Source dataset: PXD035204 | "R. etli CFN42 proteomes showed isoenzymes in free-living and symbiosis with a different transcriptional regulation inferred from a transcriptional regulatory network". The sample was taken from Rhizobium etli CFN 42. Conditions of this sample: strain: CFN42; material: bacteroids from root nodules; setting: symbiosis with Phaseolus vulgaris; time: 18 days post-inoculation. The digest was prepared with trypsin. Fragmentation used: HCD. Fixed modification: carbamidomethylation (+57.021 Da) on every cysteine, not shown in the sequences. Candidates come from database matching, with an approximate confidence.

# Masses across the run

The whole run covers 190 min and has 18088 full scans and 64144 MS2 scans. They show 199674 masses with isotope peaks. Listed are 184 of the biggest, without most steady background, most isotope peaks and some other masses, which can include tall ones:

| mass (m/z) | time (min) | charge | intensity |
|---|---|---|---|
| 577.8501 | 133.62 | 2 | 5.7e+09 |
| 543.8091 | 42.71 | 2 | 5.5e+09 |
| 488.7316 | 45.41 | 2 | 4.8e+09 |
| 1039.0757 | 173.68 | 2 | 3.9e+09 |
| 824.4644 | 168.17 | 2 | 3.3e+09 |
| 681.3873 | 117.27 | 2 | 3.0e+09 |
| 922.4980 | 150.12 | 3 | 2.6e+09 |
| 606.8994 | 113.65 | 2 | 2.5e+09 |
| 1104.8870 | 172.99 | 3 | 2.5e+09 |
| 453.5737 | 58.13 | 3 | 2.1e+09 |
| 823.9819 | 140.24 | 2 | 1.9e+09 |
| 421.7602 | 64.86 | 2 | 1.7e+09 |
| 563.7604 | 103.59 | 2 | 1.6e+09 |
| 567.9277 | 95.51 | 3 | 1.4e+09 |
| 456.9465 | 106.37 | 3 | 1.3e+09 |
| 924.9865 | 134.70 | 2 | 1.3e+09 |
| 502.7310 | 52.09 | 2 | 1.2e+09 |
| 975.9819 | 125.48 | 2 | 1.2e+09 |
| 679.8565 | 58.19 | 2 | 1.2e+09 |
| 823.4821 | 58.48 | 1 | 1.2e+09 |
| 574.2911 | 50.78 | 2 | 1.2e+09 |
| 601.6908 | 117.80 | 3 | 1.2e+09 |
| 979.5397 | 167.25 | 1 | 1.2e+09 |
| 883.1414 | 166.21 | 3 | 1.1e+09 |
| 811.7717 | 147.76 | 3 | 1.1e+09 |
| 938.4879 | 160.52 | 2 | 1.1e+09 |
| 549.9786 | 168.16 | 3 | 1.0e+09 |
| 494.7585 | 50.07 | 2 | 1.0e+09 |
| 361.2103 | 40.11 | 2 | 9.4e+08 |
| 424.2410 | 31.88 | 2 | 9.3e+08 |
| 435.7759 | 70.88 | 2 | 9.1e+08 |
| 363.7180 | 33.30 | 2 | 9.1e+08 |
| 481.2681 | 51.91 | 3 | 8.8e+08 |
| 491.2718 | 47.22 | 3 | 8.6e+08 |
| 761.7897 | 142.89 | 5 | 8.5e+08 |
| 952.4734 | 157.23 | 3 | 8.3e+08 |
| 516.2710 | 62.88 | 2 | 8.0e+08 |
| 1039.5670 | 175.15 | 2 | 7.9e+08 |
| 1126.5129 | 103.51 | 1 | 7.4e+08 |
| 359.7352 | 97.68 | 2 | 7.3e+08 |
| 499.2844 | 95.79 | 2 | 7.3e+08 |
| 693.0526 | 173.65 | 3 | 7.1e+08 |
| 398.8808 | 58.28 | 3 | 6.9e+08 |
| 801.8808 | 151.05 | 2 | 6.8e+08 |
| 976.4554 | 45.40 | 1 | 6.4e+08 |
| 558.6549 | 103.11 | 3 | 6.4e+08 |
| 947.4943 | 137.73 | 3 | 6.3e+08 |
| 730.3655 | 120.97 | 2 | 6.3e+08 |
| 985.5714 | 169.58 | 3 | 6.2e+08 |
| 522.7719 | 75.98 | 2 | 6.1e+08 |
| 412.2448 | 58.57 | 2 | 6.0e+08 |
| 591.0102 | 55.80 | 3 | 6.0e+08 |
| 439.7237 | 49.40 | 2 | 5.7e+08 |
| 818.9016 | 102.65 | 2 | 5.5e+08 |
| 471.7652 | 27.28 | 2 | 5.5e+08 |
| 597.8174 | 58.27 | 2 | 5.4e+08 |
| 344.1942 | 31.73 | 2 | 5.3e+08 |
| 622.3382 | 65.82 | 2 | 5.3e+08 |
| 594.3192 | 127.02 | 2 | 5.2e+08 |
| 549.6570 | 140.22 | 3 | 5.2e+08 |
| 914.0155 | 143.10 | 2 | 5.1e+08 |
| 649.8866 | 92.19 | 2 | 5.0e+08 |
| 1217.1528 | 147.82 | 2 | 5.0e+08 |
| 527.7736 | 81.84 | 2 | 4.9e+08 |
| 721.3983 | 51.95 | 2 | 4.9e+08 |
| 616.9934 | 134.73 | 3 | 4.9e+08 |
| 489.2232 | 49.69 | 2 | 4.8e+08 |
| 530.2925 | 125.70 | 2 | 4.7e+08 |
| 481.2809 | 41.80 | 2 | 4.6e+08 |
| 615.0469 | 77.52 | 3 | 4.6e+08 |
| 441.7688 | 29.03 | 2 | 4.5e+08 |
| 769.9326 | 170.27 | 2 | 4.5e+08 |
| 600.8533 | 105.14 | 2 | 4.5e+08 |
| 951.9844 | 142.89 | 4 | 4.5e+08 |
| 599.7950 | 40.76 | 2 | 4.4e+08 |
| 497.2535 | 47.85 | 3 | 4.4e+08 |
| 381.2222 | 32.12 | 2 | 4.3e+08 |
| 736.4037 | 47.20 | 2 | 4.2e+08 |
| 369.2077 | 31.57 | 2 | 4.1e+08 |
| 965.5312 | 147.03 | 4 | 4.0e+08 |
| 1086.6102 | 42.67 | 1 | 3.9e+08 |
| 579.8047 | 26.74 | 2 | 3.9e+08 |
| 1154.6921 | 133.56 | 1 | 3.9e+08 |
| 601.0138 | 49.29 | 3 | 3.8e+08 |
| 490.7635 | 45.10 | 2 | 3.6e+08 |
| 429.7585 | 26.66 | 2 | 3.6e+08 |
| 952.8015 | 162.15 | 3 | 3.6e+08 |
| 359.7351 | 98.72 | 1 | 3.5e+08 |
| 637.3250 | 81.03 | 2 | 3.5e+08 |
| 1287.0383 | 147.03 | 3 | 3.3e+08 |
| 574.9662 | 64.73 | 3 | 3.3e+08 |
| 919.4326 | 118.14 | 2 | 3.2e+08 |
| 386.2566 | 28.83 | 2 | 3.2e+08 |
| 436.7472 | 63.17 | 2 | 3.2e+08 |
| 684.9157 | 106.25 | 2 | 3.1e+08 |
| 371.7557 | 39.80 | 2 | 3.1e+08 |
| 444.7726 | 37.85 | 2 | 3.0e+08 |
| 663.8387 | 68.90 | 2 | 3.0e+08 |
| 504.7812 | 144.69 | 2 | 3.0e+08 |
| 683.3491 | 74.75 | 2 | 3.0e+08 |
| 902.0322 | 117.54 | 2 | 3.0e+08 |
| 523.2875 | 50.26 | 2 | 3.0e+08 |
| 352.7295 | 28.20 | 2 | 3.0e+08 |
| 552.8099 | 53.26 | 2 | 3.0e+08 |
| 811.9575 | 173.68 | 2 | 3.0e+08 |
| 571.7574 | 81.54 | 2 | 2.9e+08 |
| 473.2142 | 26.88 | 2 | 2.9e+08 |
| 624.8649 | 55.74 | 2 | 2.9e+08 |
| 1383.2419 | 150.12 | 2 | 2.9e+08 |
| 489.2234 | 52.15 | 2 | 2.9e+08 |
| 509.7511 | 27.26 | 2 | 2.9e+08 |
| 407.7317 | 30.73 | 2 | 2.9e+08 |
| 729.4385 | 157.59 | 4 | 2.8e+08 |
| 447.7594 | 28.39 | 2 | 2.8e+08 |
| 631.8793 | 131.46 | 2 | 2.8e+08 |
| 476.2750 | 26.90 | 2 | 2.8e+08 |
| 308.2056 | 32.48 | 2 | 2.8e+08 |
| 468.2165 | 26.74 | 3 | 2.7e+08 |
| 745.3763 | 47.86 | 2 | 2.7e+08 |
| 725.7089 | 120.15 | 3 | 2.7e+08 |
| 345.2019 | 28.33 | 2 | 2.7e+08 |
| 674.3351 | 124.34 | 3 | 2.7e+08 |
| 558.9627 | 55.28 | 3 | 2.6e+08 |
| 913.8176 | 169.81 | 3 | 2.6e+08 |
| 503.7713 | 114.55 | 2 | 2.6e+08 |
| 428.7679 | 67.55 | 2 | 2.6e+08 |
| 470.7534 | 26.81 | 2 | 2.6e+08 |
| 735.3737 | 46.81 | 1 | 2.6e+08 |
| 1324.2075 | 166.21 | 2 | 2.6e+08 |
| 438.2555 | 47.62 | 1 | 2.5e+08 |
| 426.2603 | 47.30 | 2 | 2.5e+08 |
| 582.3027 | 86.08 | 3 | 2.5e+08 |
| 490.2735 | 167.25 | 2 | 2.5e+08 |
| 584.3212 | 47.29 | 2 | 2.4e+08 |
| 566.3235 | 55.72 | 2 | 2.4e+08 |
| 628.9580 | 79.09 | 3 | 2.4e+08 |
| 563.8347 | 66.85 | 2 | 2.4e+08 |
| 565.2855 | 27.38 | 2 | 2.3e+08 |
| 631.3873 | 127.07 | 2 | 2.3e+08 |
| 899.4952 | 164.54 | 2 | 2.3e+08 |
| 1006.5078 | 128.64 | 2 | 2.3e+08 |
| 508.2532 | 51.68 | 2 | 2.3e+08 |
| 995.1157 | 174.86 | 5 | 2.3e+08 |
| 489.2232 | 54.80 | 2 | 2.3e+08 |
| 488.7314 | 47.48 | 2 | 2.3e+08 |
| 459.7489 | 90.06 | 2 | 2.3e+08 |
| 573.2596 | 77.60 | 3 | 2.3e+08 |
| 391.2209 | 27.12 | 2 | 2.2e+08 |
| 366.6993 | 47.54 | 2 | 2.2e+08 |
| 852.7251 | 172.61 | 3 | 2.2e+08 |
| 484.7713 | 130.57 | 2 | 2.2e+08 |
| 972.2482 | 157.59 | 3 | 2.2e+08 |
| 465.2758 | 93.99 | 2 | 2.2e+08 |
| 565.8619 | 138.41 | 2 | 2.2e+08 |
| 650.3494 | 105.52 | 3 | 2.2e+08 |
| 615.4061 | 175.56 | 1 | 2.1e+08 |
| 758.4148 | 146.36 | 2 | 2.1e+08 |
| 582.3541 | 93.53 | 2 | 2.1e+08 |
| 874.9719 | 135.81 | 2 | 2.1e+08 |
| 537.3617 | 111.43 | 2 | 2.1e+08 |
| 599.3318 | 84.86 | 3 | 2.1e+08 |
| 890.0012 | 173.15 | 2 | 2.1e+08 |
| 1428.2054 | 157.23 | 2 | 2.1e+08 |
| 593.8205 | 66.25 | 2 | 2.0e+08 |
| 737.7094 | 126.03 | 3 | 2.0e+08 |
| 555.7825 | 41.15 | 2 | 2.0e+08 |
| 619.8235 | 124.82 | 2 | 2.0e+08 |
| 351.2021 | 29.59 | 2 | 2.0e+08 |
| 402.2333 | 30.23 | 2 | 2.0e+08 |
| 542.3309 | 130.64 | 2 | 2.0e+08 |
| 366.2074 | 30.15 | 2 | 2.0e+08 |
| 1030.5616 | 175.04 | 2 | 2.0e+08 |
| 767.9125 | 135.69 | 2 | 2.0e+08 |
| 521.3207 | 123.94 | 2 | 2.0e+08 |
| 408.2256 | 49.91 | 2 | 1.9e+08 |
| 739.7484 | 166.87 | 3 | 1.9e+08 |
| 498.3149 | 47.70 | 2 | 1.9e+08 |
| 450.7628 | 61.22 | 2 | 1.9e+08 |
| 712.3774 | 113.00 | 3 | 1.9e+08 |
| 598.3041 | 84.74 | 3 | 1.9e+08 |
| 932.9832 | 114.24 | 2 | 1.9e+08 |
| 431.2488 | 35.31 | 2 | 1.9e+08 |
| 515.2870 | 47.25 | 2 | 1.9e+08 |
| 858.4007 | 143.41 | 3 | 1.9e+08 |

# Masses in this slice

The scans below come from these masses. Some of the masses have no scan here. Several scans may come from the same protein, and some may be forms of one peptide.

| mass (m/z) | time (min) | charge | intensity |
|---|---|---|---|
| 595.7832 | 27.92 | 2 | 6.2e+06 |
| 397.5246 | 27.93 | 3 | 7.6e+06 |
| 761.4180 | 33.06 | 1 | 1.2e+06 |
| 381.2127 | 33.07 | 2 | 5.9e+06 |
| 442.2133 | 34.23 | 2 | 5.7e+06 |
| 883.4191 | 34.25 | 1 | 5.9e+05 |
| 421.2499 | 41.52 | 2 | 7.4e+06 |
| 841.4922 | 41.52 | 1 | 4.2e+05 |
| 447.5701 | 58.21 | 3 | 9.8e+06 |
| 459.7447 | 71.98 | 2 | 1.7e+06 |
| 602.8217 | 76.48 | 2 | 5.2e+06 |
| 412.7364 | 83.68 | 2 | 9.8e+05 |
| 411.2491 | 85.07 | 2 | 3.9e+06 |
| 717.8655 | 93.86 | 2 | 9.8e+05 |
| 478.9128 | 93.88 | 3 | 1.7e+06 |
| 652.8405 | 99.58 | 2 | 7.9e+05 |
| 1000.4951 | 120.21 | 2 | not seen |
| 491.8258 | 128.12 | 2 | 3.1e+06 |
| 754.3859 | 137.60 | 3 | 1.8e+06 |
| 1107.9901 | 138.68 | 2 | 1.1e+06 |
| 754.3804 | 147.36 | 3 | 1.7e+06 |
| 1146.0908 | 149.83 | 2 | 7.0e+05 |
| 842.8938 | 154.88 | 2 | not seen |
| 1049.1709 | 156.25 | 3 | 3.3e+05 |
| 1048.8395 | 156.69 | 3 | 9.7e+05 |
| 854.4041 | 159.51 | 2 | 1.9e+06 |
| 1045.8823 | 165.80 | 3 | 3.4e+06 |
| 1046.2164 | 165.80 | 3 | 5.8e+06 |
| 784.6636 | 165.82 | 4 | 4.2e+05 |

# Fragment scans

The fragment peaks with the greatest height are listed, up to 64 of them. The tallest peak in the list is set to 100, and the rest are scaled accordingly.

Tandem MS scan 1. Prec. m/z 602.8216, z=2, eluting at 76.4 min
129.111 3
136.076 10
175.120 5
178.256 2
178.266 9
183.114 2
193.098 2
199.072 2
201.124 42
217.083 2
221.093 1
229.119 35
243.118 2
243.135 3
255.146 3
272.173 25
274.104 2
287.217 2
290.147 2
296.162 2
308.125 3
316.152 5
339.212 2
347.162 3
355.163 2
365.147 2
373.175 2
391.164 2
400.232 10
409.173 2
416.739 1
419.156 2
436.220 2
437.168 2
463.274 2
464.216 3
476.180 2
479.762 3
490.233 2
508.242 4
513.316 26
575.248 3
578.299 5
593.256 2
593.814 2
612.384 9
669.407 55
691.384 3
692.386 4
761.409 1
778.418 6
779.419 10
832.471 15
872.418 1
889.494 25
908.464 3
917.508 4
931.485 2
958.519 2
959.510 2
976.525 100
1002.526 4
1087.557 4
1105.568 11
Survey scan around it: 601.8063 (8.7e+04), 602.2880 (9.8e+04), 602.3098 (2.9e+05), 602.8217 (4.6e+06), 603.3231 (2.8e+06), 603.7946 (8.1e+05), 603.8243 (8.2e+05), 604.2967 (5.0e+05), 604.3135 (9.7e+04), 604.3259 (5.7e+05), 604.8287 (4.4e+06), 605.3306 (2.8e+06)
Assignment: VESGYGVLQPR
ID confidence: 99%
Assigned peaks:
imm Y	136.076
y1+	175.120
int. GY-CO	193.098
int. ES-H2O	199.072
a2+	201.124
int. ES	217.083
int. GY	221.093
b2+	229.119
y2-NH3+	255.146
y2+	272.173
int. ESG	274.104
int. SGY	308.125
b3+	316.152
b4-H2O+	355.163
int. SGYG	365.147
b4+	373.175
y3+	400.232
y7++	416.739
int. ESGY	437.168
y9-H2O++	479.762
y4+	513.316
b6-H2O+	575.248
b6+	593.256
parent-H2O++	593.814
y5+	612.384
y6+	669.407
y7+	832.471
y8+	889.494
y9-H2O+	958.519
y9+	976.525
y10-H2O+	1087.557
y10+	1105.568

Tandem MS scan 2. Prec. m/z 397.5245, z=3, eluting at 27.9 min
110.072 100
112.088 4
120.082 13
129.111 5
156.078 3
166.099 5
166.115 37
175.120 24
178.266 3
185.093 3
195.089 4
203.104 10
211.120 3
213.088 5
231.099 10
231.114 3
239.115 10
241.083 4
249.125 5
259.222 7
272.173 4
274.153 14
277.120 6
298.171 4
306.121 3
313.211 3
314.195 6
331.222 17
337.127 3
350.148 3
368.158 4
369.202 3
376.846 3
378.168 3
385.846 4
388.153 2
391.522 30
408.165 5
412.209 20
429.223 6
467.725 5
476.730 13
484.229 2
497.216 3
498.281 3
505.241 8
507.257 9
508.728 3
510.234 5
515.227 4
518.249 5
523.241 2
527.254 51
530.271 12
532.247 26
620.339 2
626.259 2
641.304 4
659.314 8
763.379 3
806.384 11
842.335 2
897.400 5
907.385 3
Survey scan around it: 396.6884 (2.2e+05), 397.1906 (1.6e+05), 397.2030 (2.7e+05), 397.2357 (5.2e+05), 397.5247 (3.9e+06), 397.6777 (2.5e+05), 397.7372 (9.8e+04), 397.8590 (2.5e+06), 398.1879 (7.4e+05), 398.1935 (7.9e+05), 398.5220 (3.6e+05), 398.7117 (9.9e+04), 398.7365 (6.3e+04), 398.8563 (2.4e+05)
Assignment: HTEFETDRR
ID confidence: 99%
Assigned peaks:
imm H	110.072
imm R-NH3	112.088
imm F	120.082
y2++	166.115
y1+	175.120
int. TE-CO	203.104
a2+	211.120
int. TE-H2O	213.088
int. TE	231.099
b2+	239.115
int. EF-CO	249.125
y4++	274.153
int. EF	277.120
y2-H2O+	313.211
y2-NH3+	314.195
y2+	331.222
b3-H2O+	350.148
b3+	368.158
int. TEF	378.168
parent-H2O+++	391.522
y6++	412.209
y3-NH3+	429.223
y7-H2O++	467.725
y7++	476.730
b4-H2O+	497.216
b8++	508.728
b4+	515.227
y8-H2O++	518.249
y8++	527.254
y4-NH3+	530.271
b5-H2O+	626.259
y5-NH3+	659.314
y6-NH3+	806.384
b7-H2O+	842.335

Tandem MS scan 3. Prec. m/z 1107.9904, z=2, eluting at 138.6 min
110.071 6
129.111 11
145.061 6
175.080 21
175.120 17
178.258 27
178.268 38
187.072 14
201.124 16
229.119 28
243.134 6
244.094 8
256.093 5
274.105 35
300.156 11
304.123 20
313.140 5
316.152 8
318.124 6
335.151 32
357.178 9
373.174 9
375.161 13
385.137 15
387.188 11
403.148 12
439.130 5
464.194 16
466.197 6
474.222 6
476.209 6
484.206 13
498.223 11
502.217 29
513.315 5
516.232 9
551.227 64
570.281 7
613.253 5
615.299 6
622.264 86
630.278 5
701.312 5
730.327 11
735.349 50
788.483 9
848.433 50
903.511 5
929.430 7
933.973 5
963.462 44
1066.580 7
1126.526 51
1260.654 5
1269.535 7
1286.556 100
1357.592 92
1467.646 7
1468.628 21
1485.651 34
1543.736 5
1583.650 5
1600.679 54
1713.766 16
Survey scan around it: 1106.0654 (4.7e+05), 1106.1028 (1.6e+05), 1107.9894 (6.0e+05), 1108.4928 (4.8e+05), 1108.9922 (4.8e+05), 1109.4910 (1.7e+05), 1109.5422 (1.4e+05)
Assignment: VESGELDQACYDLLASECR
ID confidence: 99%
Assigned peaks:
int. SG	145.061
y1+	175.120
int. GE	187.072
a2+	201.124
b2+	229.119
int. EL	243.134
int. DQ	244.094
int. ESG-H2O	256.093
int. ESG	274.105
int. GEL	300.156
b3+	316.152
y2-NH3+	318.124
y2+	335.151
int. LDQ	357.178
b4+	373.174
int. SGEL	387.188
int. ESGE	403.148
int. CYD	439.130
y3+	464.194
a5+	474.222
b5-H2O+	484.206
b5+	502.217
y4+	551.227
b6+	615.299
y5+	622.264
b7+	730.327
y6+	735.349
y7+	848.433
b9+	929.430
y8+	963.462
y9+	1126.526
y10-NH3+	1269.535
y10+	1286.556
y11+	1357.592
y12-H2O+	1467.646
y12-NH3+	1468.628
y12+	1485.651
y13-NH3+	1583.650
y13+	1600.679
y14+	1713.766

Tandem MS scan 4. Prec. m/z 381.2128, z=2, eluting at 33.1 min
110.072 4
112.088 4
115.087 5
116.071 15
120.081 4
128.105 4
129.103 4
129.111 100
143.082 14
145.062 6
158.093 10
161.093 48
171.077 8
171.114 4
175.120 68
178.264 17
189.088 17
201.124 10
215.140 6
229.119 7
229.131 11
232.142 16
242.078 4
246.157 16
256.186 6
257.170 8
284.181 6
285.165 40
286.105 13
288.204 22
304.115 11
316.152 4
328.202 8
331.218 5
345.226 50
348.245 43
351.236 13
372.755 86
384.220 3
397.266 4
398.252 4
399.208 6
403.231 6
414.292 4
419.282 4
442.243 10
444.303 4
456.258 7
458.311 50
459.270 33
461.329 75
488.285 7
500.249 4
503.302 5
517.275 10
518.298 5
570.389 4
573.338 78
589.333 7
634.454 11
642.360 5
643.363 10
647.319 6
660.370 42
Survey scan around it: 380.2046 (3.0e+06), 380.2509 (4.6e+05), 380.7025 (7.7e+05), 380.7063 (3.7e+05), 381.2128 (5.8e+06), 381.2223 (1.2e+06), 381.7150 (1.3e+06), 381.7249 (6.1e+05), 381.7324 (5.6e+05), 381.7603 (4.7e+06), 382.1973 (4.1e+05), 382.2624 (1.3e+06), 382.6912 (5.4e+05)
Assignment: TSDIVAR
ID confidence: 99%
Assigned peaks:
imm R-NH3	112.088
y1-NH3+	158.093
a2+	161.093
b2-H2O+	171.077
y1+	175.120
b2+	189.088
y2-NH3+	229.131
y2+	246.157
b3-H2O+	286.105
b3+	304.115
int. SDI	316.152
y3-NH3+	328.202
y3+	345.226
y4+	458.311
y5+	573.338
y6-H2O+	642.360
y6+	660.370

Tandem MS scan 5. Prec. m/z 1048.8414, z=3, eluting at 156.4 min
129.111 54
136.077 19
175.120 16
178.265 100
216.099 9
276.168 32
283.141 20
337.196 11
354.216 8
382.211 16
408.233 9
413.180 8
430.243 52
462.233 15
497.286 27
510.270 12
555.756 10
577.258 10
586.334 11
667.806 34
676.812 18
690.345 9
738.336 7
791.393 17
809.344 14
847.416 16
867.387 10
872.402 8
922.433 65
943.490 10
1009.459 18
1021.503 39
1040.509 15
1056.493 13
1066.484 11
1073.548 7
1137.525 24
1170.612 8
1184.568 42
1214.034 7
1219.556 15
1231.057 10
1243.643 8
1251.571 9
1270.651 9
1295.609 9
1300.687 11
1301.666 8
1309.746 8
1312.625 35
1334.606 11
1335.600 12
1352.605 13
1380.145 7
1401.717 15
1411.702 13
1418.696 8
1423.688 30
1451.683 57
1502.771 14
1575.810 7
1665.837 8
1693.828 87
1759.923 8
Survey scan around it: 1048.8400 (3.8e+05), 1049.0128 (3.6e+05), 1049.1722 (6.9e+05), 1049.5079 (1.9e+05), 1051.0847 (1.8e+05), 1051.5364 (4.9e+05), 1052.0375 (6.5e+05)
Assignment: GDRDTTYLSGANTVPANVQYVMTLDADTR
ID confidence: 99%
Assigned peaks:
imm Y	136.077
y1+	175.120
int. NT	216.099
y2+	276.168
int. PAN	283.141
int. VPAN	382.211
y4+	462.233
int. PANVQ	510.270
y5+	577.258
b13-H2O++	667.806
b13++	676.812
y6+	690.345
y7+	791.393
b7+	809.344
y15++	847.416
b8+	922.433
b9+	1009.459
y9+	1021.503
b10+	1066.484
b11+	1137.525
y10+	1184.568
b12+	1251.571
y11-NH3+	1295.609
y11+	1312.625
b13-H2O+	1334.606
b13-H2O+ isotope	1335.600
b13+	1352.605
y12+	1411.702
a14+	1423.688
b14+	1451.683
y15+	1693.828

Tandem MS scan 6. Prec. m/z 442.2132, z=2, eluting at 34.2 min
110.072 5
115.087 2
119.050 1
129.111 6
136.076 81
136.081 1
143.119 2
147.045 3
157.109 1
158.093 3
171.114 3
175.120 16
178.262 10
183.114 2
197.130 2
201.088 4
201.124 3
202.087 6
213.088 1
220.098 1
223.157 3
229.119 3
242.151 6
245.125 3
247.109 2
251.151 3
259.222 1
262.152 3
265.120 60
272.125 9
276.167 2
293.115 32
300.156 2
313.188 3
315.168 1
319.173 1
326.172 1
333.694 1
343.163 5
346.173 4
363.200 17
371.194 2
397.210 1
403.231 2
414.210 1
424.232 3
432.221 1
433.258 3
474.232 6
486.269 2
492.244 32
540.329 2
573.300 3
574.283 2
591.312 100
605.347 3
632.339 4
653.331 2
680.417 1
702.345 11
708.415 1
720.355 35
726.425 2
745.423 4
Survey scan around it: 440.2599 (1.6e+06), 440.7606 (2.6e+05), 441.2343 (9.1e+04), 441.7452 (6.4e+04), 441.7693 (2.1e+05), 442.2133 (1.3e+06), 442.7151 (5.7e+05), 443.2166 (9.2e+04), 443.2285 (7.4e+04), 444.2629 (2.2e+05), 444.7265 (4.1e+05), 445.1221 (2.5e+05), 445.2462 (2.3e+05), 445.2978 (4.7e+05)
Assignment: YEVETSR
ID confidence: 99%
Assigned peaks:
imm Y	136.076
y1-H2O+	157.109
y1-NH3+	158.093
y1+	175.120
int. EV-CO	201.124
int. EV	229.119
y2-NH3+	245.125
y2+	262.152
a2+	265.120
b2+	293.115
y3-NH3+	346.173
y3+	363.200
y4-H2O+	474.232
y4+	492.244
y5-H2O+	573.300
y5-NH3+	574.283
y5+	591.312
y6-H2O+	702.345
y6+	720.355

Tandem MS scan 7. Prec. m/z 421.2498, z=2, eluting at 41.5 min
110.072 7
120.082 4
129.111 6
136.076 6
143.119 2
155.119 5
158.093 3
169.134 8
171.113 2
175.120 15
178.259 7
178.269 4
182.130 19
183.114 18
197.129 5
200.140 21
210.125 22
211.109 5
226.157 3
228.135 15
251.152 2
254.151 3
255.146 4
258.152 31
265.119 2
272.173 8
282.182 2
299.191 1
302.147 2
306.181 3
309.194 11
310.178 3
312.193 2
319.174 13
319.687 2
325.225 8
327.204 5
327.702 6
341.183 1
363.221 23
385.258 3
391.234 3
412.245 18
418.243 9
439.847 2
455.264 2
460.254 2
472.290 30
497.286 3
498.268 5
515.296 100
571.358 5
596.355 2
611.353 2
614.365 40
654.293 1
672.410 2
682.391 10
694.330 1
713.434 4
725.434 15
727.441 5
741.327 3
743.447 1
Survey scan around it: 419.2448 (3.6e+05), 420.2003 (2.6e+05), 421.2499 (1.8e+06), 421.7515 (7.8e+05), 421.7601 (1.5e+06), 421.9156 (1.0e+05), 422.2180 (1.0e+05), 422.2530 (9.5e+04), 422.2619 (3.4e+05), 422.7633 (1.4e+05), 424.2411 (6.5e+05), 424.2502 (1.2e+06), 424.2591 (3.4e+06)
Assignment: QVVPVGSR
ID confidence: 99%
Assigned peaks:
y1-NH3+	158.093
int. VP-CO	169.134
y1+	175.120
int. VP	197.129
a2+	200.140
b2-H2O+	210.125
b2-NH3+	211.109
b2+	228.135
int. PVG	254.151
y5++	258.152
y3-NH3+	302.147
b3-H2O+	309.194
b3-NH3+	310.178
y3+	319.174
b3+	327.204
int. PVGS	341.183
parent-H2O++	412.245
y4+	418.243
y5-H2O+	497.286
y5-NH3+	498.268
y5+	515.296
y6-H2O+	596.355
y6+	614.365
y7+	713.434
Another precursor seems to contribute: VATVSLPR, 2+, precursor 421.76. Ions: b2+ 171.113, y2+ 272.173, y3+ 385.258, y4+ 472.290, y5+ 571.358, y6+ 672.410, y7+ 743.447

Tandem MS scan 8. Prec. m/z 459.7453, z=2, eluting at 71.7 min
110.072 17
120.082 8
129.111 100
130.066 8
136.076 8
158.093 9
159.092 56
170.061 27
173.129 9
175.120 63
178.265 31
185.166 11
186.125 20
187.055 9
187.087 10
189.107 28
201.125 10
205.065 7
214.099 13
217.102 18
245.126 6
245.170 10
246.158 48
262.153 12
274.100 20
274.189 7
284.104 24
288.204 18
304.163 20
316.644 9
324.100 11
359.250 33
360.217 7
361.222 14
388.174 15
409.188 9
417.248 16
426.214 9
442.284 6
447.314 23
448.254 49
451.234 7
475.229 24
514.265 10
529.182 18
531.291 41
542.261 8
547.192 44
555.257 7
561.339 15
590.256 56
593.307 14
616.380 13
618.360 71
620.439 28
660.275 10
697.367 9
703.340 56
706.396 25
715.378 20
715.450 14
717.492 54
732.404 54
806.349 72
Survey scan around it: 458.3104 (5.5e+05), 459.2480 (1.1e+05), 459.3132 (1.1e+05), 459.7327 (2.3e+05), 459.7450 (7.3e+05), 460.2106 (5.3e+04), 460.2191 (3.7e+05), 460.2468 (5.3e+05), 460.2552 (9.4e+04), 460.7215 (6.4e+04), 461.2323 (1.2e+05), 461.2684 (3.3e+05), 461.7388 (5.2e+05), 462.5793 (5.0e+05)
Assignment: WNGLSVSR
ID confidence: 99%
Assigned peaks:
y1-NH3+	158.093
imm W	159.092
y1+	175.120
y2-NH3+	245.126
y2+	262.153
b2-NH3+	284.104
y3+	361.222
y4+	448.254
parent-NH3++	451.234
y5+	561.339
y6+	618.360
y7-NH3+	715.378
y7+	732.404

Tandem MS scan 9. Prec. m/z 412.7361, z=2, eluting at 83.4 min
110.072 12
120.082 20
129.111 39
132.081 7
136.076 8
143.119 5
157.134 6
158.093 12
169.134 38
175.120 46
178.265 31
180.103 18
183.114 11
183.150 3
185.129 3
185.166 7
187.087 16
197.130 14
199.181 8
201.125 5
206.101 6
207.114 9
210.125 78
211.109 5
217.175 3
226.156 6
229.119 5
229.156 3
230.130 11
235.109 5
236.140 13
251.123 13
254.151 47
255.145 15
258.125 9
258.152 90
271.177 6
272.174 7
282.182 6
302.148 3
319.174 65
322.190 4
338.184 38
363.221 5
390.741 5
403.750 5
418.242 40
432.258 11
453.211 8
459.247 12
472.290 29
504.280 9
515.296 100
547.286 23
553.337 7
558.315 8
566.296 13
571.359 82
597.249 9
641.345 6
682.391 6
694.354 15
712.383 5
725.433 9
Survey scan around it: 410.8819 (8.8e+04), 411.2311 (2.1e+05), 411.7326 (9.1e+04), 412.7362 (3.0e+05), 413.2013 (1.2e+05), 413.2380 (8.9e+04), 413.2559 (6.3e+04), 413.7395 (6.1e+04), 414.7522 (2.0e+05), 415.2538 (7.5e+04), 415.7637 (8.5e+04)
Against scan 7, the neutral mass is about 17.03 Da lighter. Shared peaks include that scan's y1+, y3+, y4+, y5+ and y5++. Moved by the same mass: that scan's b2+ to 211.109.
Assignment: (pyro)-QVVPVGSR
ID confidence: 99%
Assigned peaks:
y1-NH3+	158.093
y1+	175.120
a2+	183.114
b2+	211.109
int. PVG	254.151
y5++	258.152
a3+	282.182
y3-NH3+	302.148
y3+	319.174
y4+	418.242
y5+	515.296

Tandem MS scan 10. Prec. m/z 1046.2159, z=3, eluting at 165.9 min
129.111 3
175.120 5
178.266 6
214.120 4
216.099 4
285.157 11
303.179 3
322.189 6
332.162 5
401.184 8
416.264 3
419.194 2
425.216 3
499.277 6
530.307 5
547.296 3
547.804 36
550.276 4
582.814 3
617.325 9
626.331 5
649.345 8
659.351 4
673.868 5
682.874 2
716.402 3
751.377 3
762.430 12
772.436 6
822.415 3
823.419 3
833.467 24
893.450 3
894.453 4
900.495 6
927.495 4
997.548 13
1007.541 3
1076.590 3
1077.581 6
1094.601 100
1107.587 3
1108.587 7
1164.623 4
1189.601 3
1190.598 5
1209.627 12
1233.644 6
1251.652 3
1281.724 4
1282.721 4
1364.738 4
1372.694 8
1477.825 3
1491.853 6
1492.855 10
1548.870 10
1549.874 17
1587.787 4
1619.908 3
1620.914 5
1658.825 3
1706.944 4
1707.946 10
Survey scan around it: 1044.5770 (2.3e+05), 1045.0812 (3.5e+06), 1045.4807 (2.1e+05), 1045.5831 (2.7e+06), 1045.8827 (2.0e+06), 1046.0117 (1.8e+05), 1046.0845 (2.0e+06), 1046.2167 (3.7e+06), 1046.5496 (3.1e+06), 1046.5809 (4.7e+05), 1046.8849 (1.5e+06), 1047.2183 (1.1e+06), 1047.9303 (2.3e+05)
Assignment: GLGHNAVIAPYASLLASQYDPPGALENLQR at M+1
ID confidence: 99%
Assigned peaks:
y1+	175.120
int. SQ	216.099
int. NAV	285.157
y2+	303.179
int. APY	332.162
y3+	416.264
int. PYAS	419.194
y9++	499.277
y4+	530.307
b11++	547.296
y10++	547.804
b6+	550.276
b12++	582.814
b13-H2O++	617.325
b13++	626.331
b7+	649.345
y5+	659.351
b14-H2O++	673.868
b14++	682.874
b8+	762.430
y6+	772.436
b9+	833.467
y8+	900.495
y9+	997.548
y10-H2O+	1076.590
y10-NH3+	1077.581
y10+	1094.601
b12+	1164.623
y11+	1209.627
b13-H2O+	1233.644
b13+	1251.652
b14+	1364.738
y12+	1372.694
b15+	1477.825
b16+	1548.870
b16+ isotope	1549.874
y14+	1587.787
y15+	1658.825

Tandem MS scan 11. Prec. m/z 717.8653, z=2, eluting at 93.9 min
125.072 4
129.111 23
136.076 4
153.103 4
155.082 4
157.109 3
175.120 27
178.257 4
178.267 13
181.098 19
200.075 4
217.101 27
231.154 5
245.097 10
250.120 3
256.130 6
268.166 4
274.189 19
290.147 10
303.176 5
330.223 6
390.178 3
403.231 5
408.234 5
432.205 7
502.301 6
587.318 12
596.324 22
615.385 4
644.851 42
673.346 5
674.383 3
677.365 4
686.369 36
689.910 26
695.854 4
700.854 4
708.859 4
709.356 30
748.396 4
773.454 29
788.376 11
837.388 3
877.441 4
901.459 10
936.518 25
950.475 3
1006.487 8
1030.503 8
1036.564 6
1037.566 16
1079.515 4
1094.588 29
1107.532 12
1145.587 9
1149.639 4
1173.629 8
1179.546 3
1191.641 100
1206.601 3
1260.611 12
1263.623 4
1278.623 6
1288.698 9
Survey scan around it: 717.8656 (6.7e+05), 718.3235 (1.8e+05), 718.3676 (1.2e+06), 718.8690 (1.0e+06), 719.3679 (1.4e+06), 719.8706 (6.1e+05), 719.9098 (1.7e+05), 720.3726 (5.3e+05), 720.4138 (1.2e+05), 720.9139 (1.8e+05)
Assignment: RVTLLNMGMEDR
ID confidence: 90%
Assigned peaks:
y1-H2O+	157.109
y1+	175.120
y2+	290.147
parent-H2O++	708.859
parent-NH3++	709.356
b10+	1145.587
y10+	1179.546
b11+	1260.611
y11+	1278.623
Another precursor seems to contribute: M(ox)PPGTYGTIVEVR, 2+, precursor 718.37. Ions: b2+ 245.097, y2+ 274.189, y3+ 403.231, y4+ 502.301, y5+ 615.385, y7+ 773.454, y8+ 936.518, y9+ 1037.566, y10+ 1094.588, y11+ 1191.641, y12+ 1288.698

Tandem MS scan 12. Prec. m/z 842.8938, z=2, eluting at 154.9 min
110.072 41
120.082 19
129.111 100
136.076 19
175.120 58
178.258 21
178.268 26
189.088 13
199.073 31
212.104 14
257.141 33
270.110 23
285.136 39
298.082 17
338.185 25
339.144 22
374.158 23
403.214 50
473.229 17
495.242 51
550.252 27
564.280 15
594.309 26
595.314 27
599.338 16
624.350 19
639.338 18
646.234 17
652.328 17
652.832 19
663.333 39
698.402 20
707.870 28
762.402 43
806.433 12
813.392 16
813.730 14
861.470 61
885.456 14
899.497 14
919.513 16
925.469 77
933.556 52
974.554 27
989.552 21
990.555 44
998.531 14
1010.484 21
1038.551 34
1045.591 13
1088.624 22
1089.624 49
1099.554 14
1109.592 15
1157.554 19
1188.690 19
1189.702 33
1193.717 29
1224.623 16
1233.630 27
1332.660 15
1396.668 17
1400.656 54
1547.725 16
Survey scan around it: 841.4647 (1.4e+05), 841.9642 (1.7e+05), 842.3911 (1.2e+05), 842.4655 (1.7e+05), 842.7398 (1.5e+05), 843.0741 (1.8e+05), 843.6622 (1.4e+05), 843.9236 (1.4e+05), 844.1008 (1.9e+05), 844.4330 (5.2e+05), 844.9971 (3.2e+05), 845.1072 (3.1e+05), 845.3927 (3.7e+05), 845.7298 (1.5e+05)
Assignment: DTAGDDALYVLM(ox)PMR at M+1
ID confidence: 90%
Assigned peaks:
imm Y	136.076
y1+	175.120
a2+	189.088
b2-H2O+	199.073
b3-H2O+	270.110
y3+	403.214
y4+	550.252
y5-CH4SO+	599.338
b7+	646.234
y5+	663.333
y6-CH4SO+	698.402
y6+	762.402
y7-CH4SO+	861.470
y7+	925.469
y8-CH4SO+	974.554
y8+	1038.551
y9-CH4SO+	1045.591
y9+	1109.592
y10+	1224.623
y12-CH4SO+	1332.660
y12+	1396.668

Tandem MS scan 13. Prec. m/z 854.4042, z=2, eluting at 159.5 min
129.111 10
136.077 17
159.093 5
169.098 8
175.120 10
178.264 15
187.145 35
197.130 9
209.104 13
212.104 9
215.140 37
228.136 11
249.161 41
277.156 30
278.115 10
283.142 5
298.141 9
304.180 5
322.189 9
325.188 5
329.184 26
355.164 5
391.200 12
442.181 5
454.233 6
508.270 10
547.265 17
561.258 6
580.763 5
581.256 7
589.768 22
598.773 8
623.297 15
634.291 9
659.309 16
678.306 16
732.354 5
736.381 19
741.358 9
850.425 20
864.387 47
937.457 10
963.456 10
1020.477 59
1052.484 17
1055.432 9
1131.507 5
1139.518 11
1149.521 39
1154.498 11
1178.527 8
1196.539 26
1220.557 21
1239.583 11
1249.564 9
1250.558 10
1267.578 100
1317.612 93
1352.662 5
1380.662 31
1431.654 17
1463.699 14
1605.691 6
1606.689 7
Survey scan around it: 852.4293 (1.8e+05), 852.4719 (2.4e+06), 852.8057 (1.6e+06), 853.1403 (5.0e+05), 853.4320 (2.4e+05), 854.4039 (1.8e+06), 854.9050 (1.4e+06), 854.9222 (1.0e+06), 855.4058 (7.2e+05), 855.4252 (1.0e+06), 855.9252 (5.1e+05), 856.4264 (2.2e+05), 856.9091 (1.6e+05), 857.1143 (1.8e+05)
Assignment: LYNPAEGVWMGWER
ID confidence: 99%
Assigned peaks:
imm Y	136.077
imm W	159.093
int. PA	169.098
y1+	175.120
int. NP	212.104
a2+	249.161
b2+	277.156
int. YN	278.115
int. NPA	283.142
int. PAE	298.141
int. PAEG	355.164
b3+	391.200
int. PAEGV	454.233
y4+	547.265
y11++	659.309
y5+	678.306
y6+	864.387
y7+	963.456
y8+	1020.477
y9-H2O+	1131.507
y9+	1149.521
y10+	1220.557
y11+	1317.612
y12+	1431.654

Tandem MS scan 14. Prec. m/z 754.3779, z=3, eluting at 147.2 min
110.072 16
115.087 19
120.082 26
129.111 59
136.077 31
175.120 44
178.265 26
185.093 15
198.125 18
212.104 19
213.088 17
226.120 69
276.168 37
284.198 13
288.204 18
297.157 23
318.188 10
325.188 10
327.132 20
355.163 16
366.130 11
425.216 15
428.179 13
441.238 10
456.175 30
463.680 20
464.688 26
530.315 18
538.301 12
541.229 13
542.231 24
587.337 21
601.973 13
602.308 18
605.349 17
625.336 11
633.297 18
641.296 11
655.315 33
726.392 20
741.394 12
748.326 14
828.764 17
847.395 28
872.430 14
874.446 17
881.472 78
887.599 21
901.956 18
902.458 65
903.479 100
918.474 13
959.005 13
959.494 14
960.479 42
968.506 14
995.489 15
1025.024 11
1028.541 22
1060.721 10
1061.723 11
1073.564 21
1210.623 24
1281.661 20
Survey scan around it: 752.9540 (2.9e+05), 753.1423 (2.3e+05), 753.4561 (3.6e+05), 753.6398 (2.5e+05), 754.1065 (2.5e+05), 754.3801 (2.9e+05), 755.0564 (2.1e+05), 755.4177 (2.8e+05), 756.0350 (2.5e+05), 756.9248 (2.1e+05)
Assignment: DPNEPNISIAHLIVDNAGDTR
ID confidence: 99%
Assigned peaks:
imm H	110.072
y1+	175.120
a2+	185.093
b2+	213.088
y2+	276.168
int. PNI	325.188
b3+	327.132
a4+	428.179
b4+	456.175
y6+	633.297
y14++	741.394
y7+	748.326
y8+	847.395
y17++	903.479
y18-H2O++	959.005
y18-NH3++	959.494
y9+	960.479
y19++	1025.024
y10+	1073.564
y11+	1210.623
y12+	1281.661

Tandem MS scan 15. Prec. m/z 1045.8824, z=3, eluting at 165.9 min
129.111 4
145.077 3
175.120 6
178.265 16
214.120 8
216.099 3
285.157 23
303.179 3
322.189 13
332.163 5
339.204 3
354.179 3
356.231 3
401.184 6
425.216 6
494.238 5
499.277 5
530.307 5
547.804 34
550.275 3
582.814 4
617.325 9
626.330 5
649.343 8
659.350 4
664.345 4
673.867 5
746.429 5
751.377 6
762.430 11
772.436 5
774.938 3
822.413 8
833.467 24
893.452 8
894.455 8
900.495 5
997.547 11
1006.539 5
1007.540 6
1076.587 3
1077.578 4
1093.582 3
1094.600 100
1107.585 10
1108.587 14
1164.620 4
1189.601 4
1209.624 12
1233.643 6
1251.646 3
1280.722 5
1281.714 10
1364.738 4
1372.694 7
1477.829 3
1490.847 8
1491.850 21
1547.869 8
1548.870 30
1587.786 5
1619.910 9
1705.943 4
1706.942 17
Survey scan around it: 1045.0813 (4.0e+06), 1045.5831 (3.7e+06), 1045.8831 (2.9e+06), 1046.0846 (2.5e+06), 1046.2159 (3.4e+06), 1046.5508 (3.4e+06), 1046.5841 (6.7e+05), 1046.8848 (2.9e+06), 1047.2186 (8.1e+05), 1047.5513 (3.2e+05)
Assignment: GLGHNAVIAPYASLLASQYDPPGALENLQR
ID confidence: 99%
Assigned peaks:
y1+	175.120
int. SQ	216.099
int. NAV	285.157
y2+	303.179
int. APY	332.163
int. PGAL	339.204
y9++	499.277
y4+	530.307
y10++	547.804
b6+	550.275
b12++	582.814
b13-H2O++	617.325
b13++	626.330
b7+	649.343
y5+	659.350
b14-H2O++	673.867
b8+	762.430
y6+	772.436
b16++	774.938
b9+	833.467
y8+	900.495
y9+	997.547
y10-H2O+	1076.587
y10-NH3+	1077.578
b11+	1093.582
y10+	1094.600
b12+	1164.620
y11+	1209.624
b13-H2O+	1233.643
b13+	1251.646
b14+	1364.738
y12+	1372.694
b15+	1477.829
b16+	1548.870
y14+	1587.786

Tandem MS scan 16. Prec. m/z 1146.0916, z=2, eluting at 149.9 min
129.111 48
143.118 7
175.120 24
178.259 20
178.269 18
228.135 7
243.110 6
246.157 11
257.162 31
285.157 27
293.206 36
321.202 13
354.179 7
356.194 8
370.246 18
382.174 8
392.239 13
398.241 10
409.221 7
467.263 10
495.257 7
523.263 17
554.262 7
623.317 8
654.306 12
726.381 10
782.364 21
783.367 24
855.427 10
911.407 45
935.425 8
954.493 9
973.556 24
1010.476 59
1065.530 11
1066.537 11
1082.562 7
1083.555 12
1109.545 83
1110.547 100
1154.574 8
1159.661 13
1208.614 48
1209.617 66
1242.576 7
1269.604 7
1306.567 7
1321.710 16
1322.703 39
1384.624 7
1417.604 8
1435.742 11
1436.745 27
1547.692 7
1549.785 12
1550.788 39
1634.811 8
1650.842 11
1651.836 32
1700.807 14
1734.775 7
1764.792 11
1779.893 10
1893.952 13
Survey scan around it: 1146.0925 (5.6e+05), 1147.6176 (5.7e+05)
Assignment: GGGILNQTNNLVVVEQMNYAR at M+1
ID confidence: 98%
Assigned peaks:
y1+	175.120
int. GGI	228.135
y2+	246.157
a4+	257.162
b4+	285.157
int. LNQ	356.194
a5+	370.246
b5+	398.241
y3+	409.221
b6-NH3+	495.257
y4+	523.263
b7-NH3+	623.317
y5+	654.306
y6+	782.364
y6+ isotope	783.367
b9+	855.427
y7+	911.407
y8+	1010.476
b11-NH3+	1065.530
b11-NH3+ isotope	1066.537
b11+	1082.562
y9+	1109.545
y9+ isotope	1110.547
y10+	1208.614
y10+ isotope	1209.617
y11+	1321.710
y11+ isotope	1322.703
y12+	1435.742
y12+ isotope	1436.745
y13+	1549.785
y13+ isotope	1550.788
y14+	1650.842
y14+ isotope	1651.836

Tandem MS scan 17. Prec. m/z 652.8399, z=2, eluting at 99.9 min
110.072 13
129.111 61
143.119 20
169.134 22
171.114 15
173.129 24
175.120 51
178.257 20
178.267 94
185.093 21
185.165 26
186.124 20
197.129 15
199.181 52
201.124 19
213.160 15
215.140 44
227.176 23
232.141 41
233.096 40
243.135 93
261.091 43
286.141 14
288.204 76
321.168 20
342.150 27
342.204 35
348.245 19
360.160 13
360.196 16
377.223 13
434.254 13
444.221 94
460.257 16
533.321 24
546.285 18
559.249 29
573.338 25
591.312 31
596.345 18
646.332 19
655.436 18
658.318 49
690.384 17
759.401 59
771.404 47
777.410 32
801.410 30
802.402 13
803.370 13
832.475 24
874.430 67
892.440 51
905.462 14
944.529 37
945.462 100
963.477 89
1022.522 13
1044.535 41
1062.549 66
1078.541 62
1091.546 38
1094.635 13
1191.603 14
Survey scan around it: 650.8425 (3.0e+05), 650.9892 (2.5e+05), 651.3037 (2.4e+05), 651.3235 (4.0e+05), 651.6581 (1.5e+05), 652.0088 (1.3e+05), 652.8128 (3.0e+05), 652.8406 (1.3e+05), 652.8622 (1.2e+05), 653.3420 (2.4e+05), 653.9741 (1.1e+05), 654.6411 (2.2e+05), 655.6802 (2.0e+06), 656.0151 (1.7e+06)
Assignment: LEVADSVSSELR
ID confidence: 99%
Assigned peaks:
int. VA-CO	143.119
int. VA	171.114
y1+	175.120
a2+	215.140
b2+	243.135
int. VAD	286.141
y2+	288.204
b3+	342.204
y5+	591.312
y6+	690.384
y7-H2O+	759.401
y7+	777.410
b8+	801.410
y8-H2O+	874.430
y8+	892.440
y9-H2O+	945.462
y9+	963.477
y10-H2O+	1044.535
y10+	1062.549

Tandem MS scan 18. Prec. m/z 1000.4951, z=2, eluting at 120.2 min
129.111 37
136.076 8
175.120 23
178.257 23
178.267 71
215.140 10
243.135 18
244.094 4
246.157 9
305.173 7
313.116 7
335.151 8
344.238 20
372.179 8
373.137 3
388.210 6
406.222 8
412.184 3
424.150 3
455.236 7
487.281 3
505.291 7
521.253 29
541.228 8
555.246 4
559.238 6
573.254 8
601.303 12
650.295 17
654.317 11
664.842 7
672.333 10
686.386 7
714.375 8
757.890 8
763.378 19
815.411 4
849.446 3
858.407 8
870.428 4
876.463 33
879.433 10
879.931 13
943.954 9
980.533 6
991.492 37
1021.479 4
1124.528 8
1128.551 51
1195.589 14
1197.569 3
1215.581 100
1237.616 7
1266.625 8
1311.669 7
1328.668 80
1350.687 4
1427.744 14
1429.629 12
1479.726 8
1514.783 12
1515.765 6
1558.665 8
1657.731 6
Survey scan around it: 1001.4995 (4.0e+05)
Assignment: IEENSVLSHDLLEGSMAR
ID confidence: 99%
Assigned peaks:
y1+	175.120
a2+	215.140
b2+	243.135
int. EN	244.094
y2+	246.157
b3+	372.179
int. EEN	373.137
y5+	521.253
b5-H2O+	555.246
b5+	573.254
y6+	650.295
b6-H2O+	654.317
y12++	664.842
y13++	714.375
y14++	757.890
y7+	763.378
y16-H2O++	870.428
y8+	876.463
y16++	879.433
y16++ isotope	879.931
y17++	943.954
y9+	991.492
b10+	1124.528
y10+	1128.551
y11-H2O+	1197.569
y11+	1215.581
b11+	1237.616
y12+	1328.668
b12+	1350.687
y13+	1427.744
y14+	1514.783

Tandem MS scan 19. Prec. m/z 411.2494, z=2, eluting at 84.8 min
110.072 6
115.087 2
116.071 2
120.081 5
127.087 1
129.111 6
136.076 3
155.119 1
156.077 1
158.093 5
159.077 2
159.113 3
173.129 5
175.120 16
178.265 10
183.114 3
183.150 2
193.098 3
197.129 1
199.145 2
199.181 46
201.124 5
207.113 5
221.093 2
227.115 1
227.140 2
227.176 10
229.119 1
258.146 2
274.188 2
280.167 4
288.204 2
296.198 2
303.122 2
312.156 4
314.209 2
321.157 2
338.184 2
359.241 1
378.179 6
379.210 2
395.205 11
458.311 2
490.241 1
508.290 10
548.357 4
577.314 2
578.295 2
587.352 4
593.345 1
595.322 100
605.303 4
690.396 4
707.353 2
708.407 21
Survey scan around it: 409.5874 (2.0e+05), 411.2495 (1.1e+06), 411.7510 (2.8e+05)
Assignment: LLSIGYR
ID confidence: 99%
Assigned peaks:
imm Y	136.076
y1-NH3+	158.093
int. LS-CO	173.129
y1+	175.120
int. LS-H2O	183.114
int. GY-CO	193.098
a2+	199.181
int. LS	201.124
int. GY	221.093
b2+	227.176
int. SIG	258.146
b3-H2O+	296.198
b3+	314.209
y2-NH3+	321.157
y2+	338.184
y3-NH3+	378.179
y3+	395.205
y4+	508.290
y5-H2O+	577.314
y5-NH3+	578.295
y5+	595.322
y6-H2O+	690.396
y6+	708.407

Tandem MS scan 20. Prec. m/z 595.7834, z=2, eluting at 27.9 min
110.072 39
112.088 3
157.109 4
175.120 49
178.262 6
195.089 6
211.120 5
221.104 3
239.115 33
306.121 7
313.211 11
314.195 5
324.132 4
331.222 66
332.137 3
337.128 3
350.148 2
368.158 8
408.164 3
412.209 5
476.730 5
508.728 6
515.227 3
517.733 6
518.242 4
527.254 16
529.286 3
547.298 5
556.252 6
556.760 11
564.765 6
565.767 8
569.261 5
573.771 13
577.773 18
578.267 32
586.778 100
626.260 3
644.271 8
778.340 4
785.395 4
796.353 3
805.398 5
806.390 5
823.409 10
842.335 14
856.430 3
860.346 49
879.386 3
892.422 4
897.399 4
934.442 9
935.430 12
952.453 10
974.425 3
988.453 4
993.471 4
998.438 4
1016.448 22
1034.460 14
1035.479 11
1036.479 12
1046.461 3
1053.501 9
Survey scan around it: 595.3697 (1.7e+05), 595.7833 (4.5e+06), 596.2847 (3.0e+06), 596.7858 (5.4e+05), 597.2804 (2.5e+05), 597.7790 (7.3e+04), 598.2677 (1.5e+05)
The same neutral mass as scan 2, at another charge and at about the same time. Shared peaks include scan 2's b3+, b4+, b8++, y1+, y2+, y6++, y7++ and y8++.
Assignment: HTEFETDRR
ID confidence: 99%
Assigned peaks:
imm H	110.072
imm R-NH3	112.088
y1-H2O+	157.109
y1+	175.120
a2+	211.120
b2-H2O+	221.104
b2+	239.115
y2-H2O+	313.211
y2-NH3+	314.195
y2+	331.222
b3-H2O+	350.148
b3+	368.158
y6++	412.209
y7++	476.730
b8++	508.728
b4+	515.227
y8++	527.254
y4-H2O+	529.286
y4+	547.298
parent-H2O++	586.778
b5-H2O+	626.260
b5+	644.271
y6-H2O+	805.398
y6-NH3+	806.390
y6+	823.409
b7-H2O+	842.335
b7+	860.346
y7-H2O+	934.442
y7-NH3+	935.430
y7+	952.453
a8+	988.453
b8-H2O+	998.438
b8+	1016.448
y8-NH3+	1036.479
y8+	1053.501

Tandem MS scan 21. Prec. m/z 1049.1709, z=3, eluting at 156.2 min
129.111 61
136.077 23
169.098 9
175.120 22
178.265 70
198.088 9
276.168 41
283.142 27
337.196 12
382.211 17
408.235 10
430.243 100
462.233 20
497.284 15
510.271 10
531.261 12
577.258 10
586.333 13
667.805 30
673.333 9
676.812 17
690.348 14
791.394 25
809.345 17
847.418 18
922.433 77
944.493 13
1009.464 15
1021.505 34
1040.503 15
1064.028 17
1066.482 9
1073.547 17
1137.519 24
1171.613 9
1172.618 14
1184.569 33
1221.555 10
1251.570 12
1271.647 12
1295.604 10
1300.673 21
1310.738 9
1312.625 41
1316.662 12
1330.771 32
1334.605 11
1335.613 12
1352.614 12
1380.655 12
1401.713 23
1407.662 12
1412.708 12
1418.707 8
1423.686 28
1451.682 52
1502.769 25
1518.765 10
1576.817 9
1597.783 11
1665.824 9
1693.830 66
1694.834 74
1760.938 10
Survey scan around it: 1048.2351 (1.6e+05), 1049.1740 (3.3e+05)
Assignment: GDRDTTYLSGANTVPANVQYVMTLDADTR at M+1
ID confidence: 99%
Assigned peaks:
imm Y	136.077
int. PA	169.098
y1+	175.120
y2+	276.168
int. PAN	283.142
int. VPAN	382.211
y4+	462.233
int. PANVQ	510.271
y5+	577.258
b13-H2O++	667.805
int. PANVQY	673.333
b13++	676.812
y6+	690.348
y7+	791.394
b7+	809.345
y15++	847.418
b8+	922.433
b9+	1009.464
y9+	1021.505
b10+	1066.482
b11+	1137.519
y10+	1184.569
b12+	1251.570
y11-NH3+	1295.604
y11+	1312.625
b13-H2O+	1334.605
b13-H2O+ isotope	1335.613
b13+	1352.614
a14+	1423.686
b14+	1451.682
y15+	1693.830
y15+ isotope	1694.834

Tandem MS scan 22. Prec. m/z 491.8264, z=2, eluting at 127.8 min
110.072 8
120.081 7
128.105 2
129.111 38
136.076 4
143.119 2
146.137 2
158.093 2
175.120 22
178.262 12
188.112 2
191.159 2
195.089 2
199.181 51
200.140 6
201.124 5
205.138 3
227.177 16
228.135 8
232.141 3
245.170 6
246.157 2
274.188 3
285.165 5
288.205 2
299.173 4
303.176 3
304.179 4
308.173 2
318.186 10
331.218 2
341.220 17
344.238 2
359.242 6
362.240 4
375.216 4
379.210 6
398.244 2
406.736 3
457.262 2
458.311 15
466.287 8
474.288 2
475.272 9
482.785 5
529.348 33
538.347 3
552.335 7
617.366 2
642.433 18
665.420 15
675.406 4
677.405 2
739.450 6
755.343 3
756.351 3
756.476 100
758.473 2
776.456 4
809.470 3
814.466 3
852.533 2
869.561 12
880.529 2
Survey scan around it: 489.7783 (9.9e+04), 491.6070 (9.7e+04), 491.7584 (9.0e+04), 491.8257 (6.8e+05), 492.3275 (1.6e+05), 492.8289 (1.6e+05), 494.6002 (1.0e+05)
Assignment: IINLAVLAR
ID confidence: 99%
Assigned peaks:
y1-NH3+	158.093
y1+	175.120
a2+	199.181
int. IN-CO	200.140
b2+	227.177
int. IN	228.135
y2+	246.157
int. NLA	299.173
b3+	341.220
y3+	359.242
int. NLAV	398.244
y4+	458.311
y5+	529.348
y6+	642.433
y7-NH3+	739.450
y7+	756.476
y8-NH3+	852.533
y8+	869.561

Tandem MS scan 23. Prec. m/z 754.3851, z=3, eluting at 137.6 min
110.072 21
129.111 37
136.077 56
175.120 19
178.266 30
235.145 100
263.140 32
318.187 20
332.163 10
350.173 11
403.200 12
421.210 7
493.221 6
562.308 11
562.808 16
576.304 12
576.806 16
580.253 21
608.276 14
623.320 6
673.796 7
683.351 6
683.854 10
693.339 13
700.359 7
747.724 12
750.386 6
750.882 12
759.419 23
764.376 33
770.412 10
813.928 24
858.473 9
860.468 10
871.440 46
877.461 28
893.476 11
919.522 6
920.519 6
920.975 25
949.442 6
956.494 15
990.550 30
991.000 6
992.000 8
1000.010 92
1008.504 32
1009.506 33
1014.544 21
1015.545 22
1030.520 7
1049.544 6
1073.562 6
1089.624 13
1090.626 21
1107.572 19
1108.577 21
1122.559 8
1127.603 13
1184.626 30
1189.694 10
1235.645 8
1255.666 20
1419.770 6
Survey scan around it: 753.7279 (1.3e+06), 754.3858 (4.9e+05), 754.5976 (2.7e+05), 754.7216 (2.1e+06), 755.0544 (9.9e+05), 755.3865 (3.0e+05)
Assignment: YVSAVDSGNLAGHLIAISSACR
ID confidence: 99%
Assigned peaks:
imm H	110.072
imm Y	136.077
y1+	175.120
a2+	235.145
b2+	263.140
b3-H2O+	332.163
b3+	350.173
b4-H2O+	403.200
b4+	421.210
y4+	493.221
y5+	580.253
y6+	693.339
y7+	764.376
y15++	770.412
y16++	813.928
y17++	871.440
y8+	877.461
y18++	920.975
y19++	956.494
y9+	990.550
y20-H2O++	991.000
y20++	1000.010
y21++	1049.544
y10+	1127.603
y11+	1184.626
y12+	1255.666
Another precursor seems to contribute: RFNIIDTPGHVDFTIEVER, 3+, precursor 753.39. Ions: b6+ 759.419, b7+ 860.468, y7+ 893.476, y8+ 1008.504, b9+ 1014.544, y9+ 1107.572

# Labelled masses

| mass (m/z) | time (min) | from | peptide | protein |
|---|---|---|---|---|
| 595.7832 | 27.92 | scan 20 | HTEFETDRR | ndvB |
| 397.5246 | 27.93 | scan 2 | HTEFETDRR | ndvB |
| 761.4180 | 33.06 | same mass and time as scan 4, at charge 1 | TSDIVAR | ndvB |
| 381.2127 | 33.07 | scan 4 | TSDIVAR | ndvB |
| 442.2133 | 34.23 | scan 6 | YEVETSR | ndvB |
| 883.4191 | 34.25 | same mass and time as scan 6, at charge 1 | YEVETSR | ndvB |
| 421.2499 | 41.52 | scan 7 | QVVPVGSR | ndvB |
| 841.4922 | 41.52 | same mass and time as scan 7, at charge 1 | QVVPVGSR | ndvB |
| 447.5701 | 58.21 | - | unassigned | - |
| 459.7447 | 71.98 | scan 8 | WNGLSVSR | ndvB |
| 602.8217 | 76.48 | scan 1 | VESGYGVLQPR | ndvB |
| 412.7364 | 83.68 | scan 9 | (pyro)-QVVPVGSR | ndvB |
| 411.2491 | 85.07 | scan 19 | LLSIGYR | ndvB |
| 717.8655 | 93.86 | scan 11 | RVTLLNMGMEDR | ndvB |
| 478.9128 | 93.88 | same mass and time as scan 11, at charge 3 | RVTLLNMGMEDR | ndvB |
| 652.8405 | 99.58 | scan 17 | LEVADSVSSELR | ndvB |
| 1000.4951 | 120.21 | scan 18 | IEENSVLSHDLLEGSMAR | ndvB |
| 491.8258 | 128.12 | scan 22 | IINLAVLAR | ndvB |
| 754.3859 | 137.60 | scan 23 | YVSAVDSGNLAGHLIAISSACR | ndvB |
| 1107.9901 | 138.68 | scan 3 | VESGELDQACYDLLASECR | ndvB |
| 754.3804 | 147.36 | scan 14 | DPNEPNISIAHLIVDNAGDTR | ndvB |
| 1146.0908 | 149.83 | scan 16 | GGGILNQTNNLVVVEQMNYAR at M+1 | ndvB |
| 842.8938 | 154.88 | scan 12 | DTAGDDALYVLM(ox)PMR at M+1 | dnaN |
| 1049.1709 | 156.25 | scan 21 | GDRDTTYLSGANTVPANVQYVMTLDADTR at M+1 | ndvB |
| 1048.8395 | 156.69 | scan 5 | GDRDTTYLSGANTVPANVQYVMTLDADTR | ndvB |
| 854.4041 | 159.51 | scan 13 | LYNPAEGVWMGWER | ndvB |
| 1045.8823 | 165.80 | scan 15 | GLGHNAVIAPYASLLASQYDPPGALENLQR | ndvB |
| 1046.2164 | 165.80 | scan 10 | GLGHNAVIAPYASLLASQYDPPGALENLQR at M+1 | ndvB |
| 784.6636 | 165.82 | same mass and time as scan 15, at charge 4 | GLGHNAVIAPYASLLASQYDPPGALENLQR | ndvB |

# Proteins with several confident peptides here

- Scans 1, 2, 3, 4, 5, 6, 7, 8, 9, 10, 11, 13, 14, 15, 16, 17, 18, 19, 20, 21, 22 and 23: 18 peptides of Beta-1,2-glucan production associated transmembrane protein (ndvB, Q2K345). These scans cover residues 558-571, 585-613, 642-652, 715-732, 749-755, 841-847, 973-984, 1085-1106, 1176-1184, 1263-1288, 1311-1318, 1342-1362, 1399-1428, 1568-1575, 1650-1661 and 1709-1738 of its 2825 residues.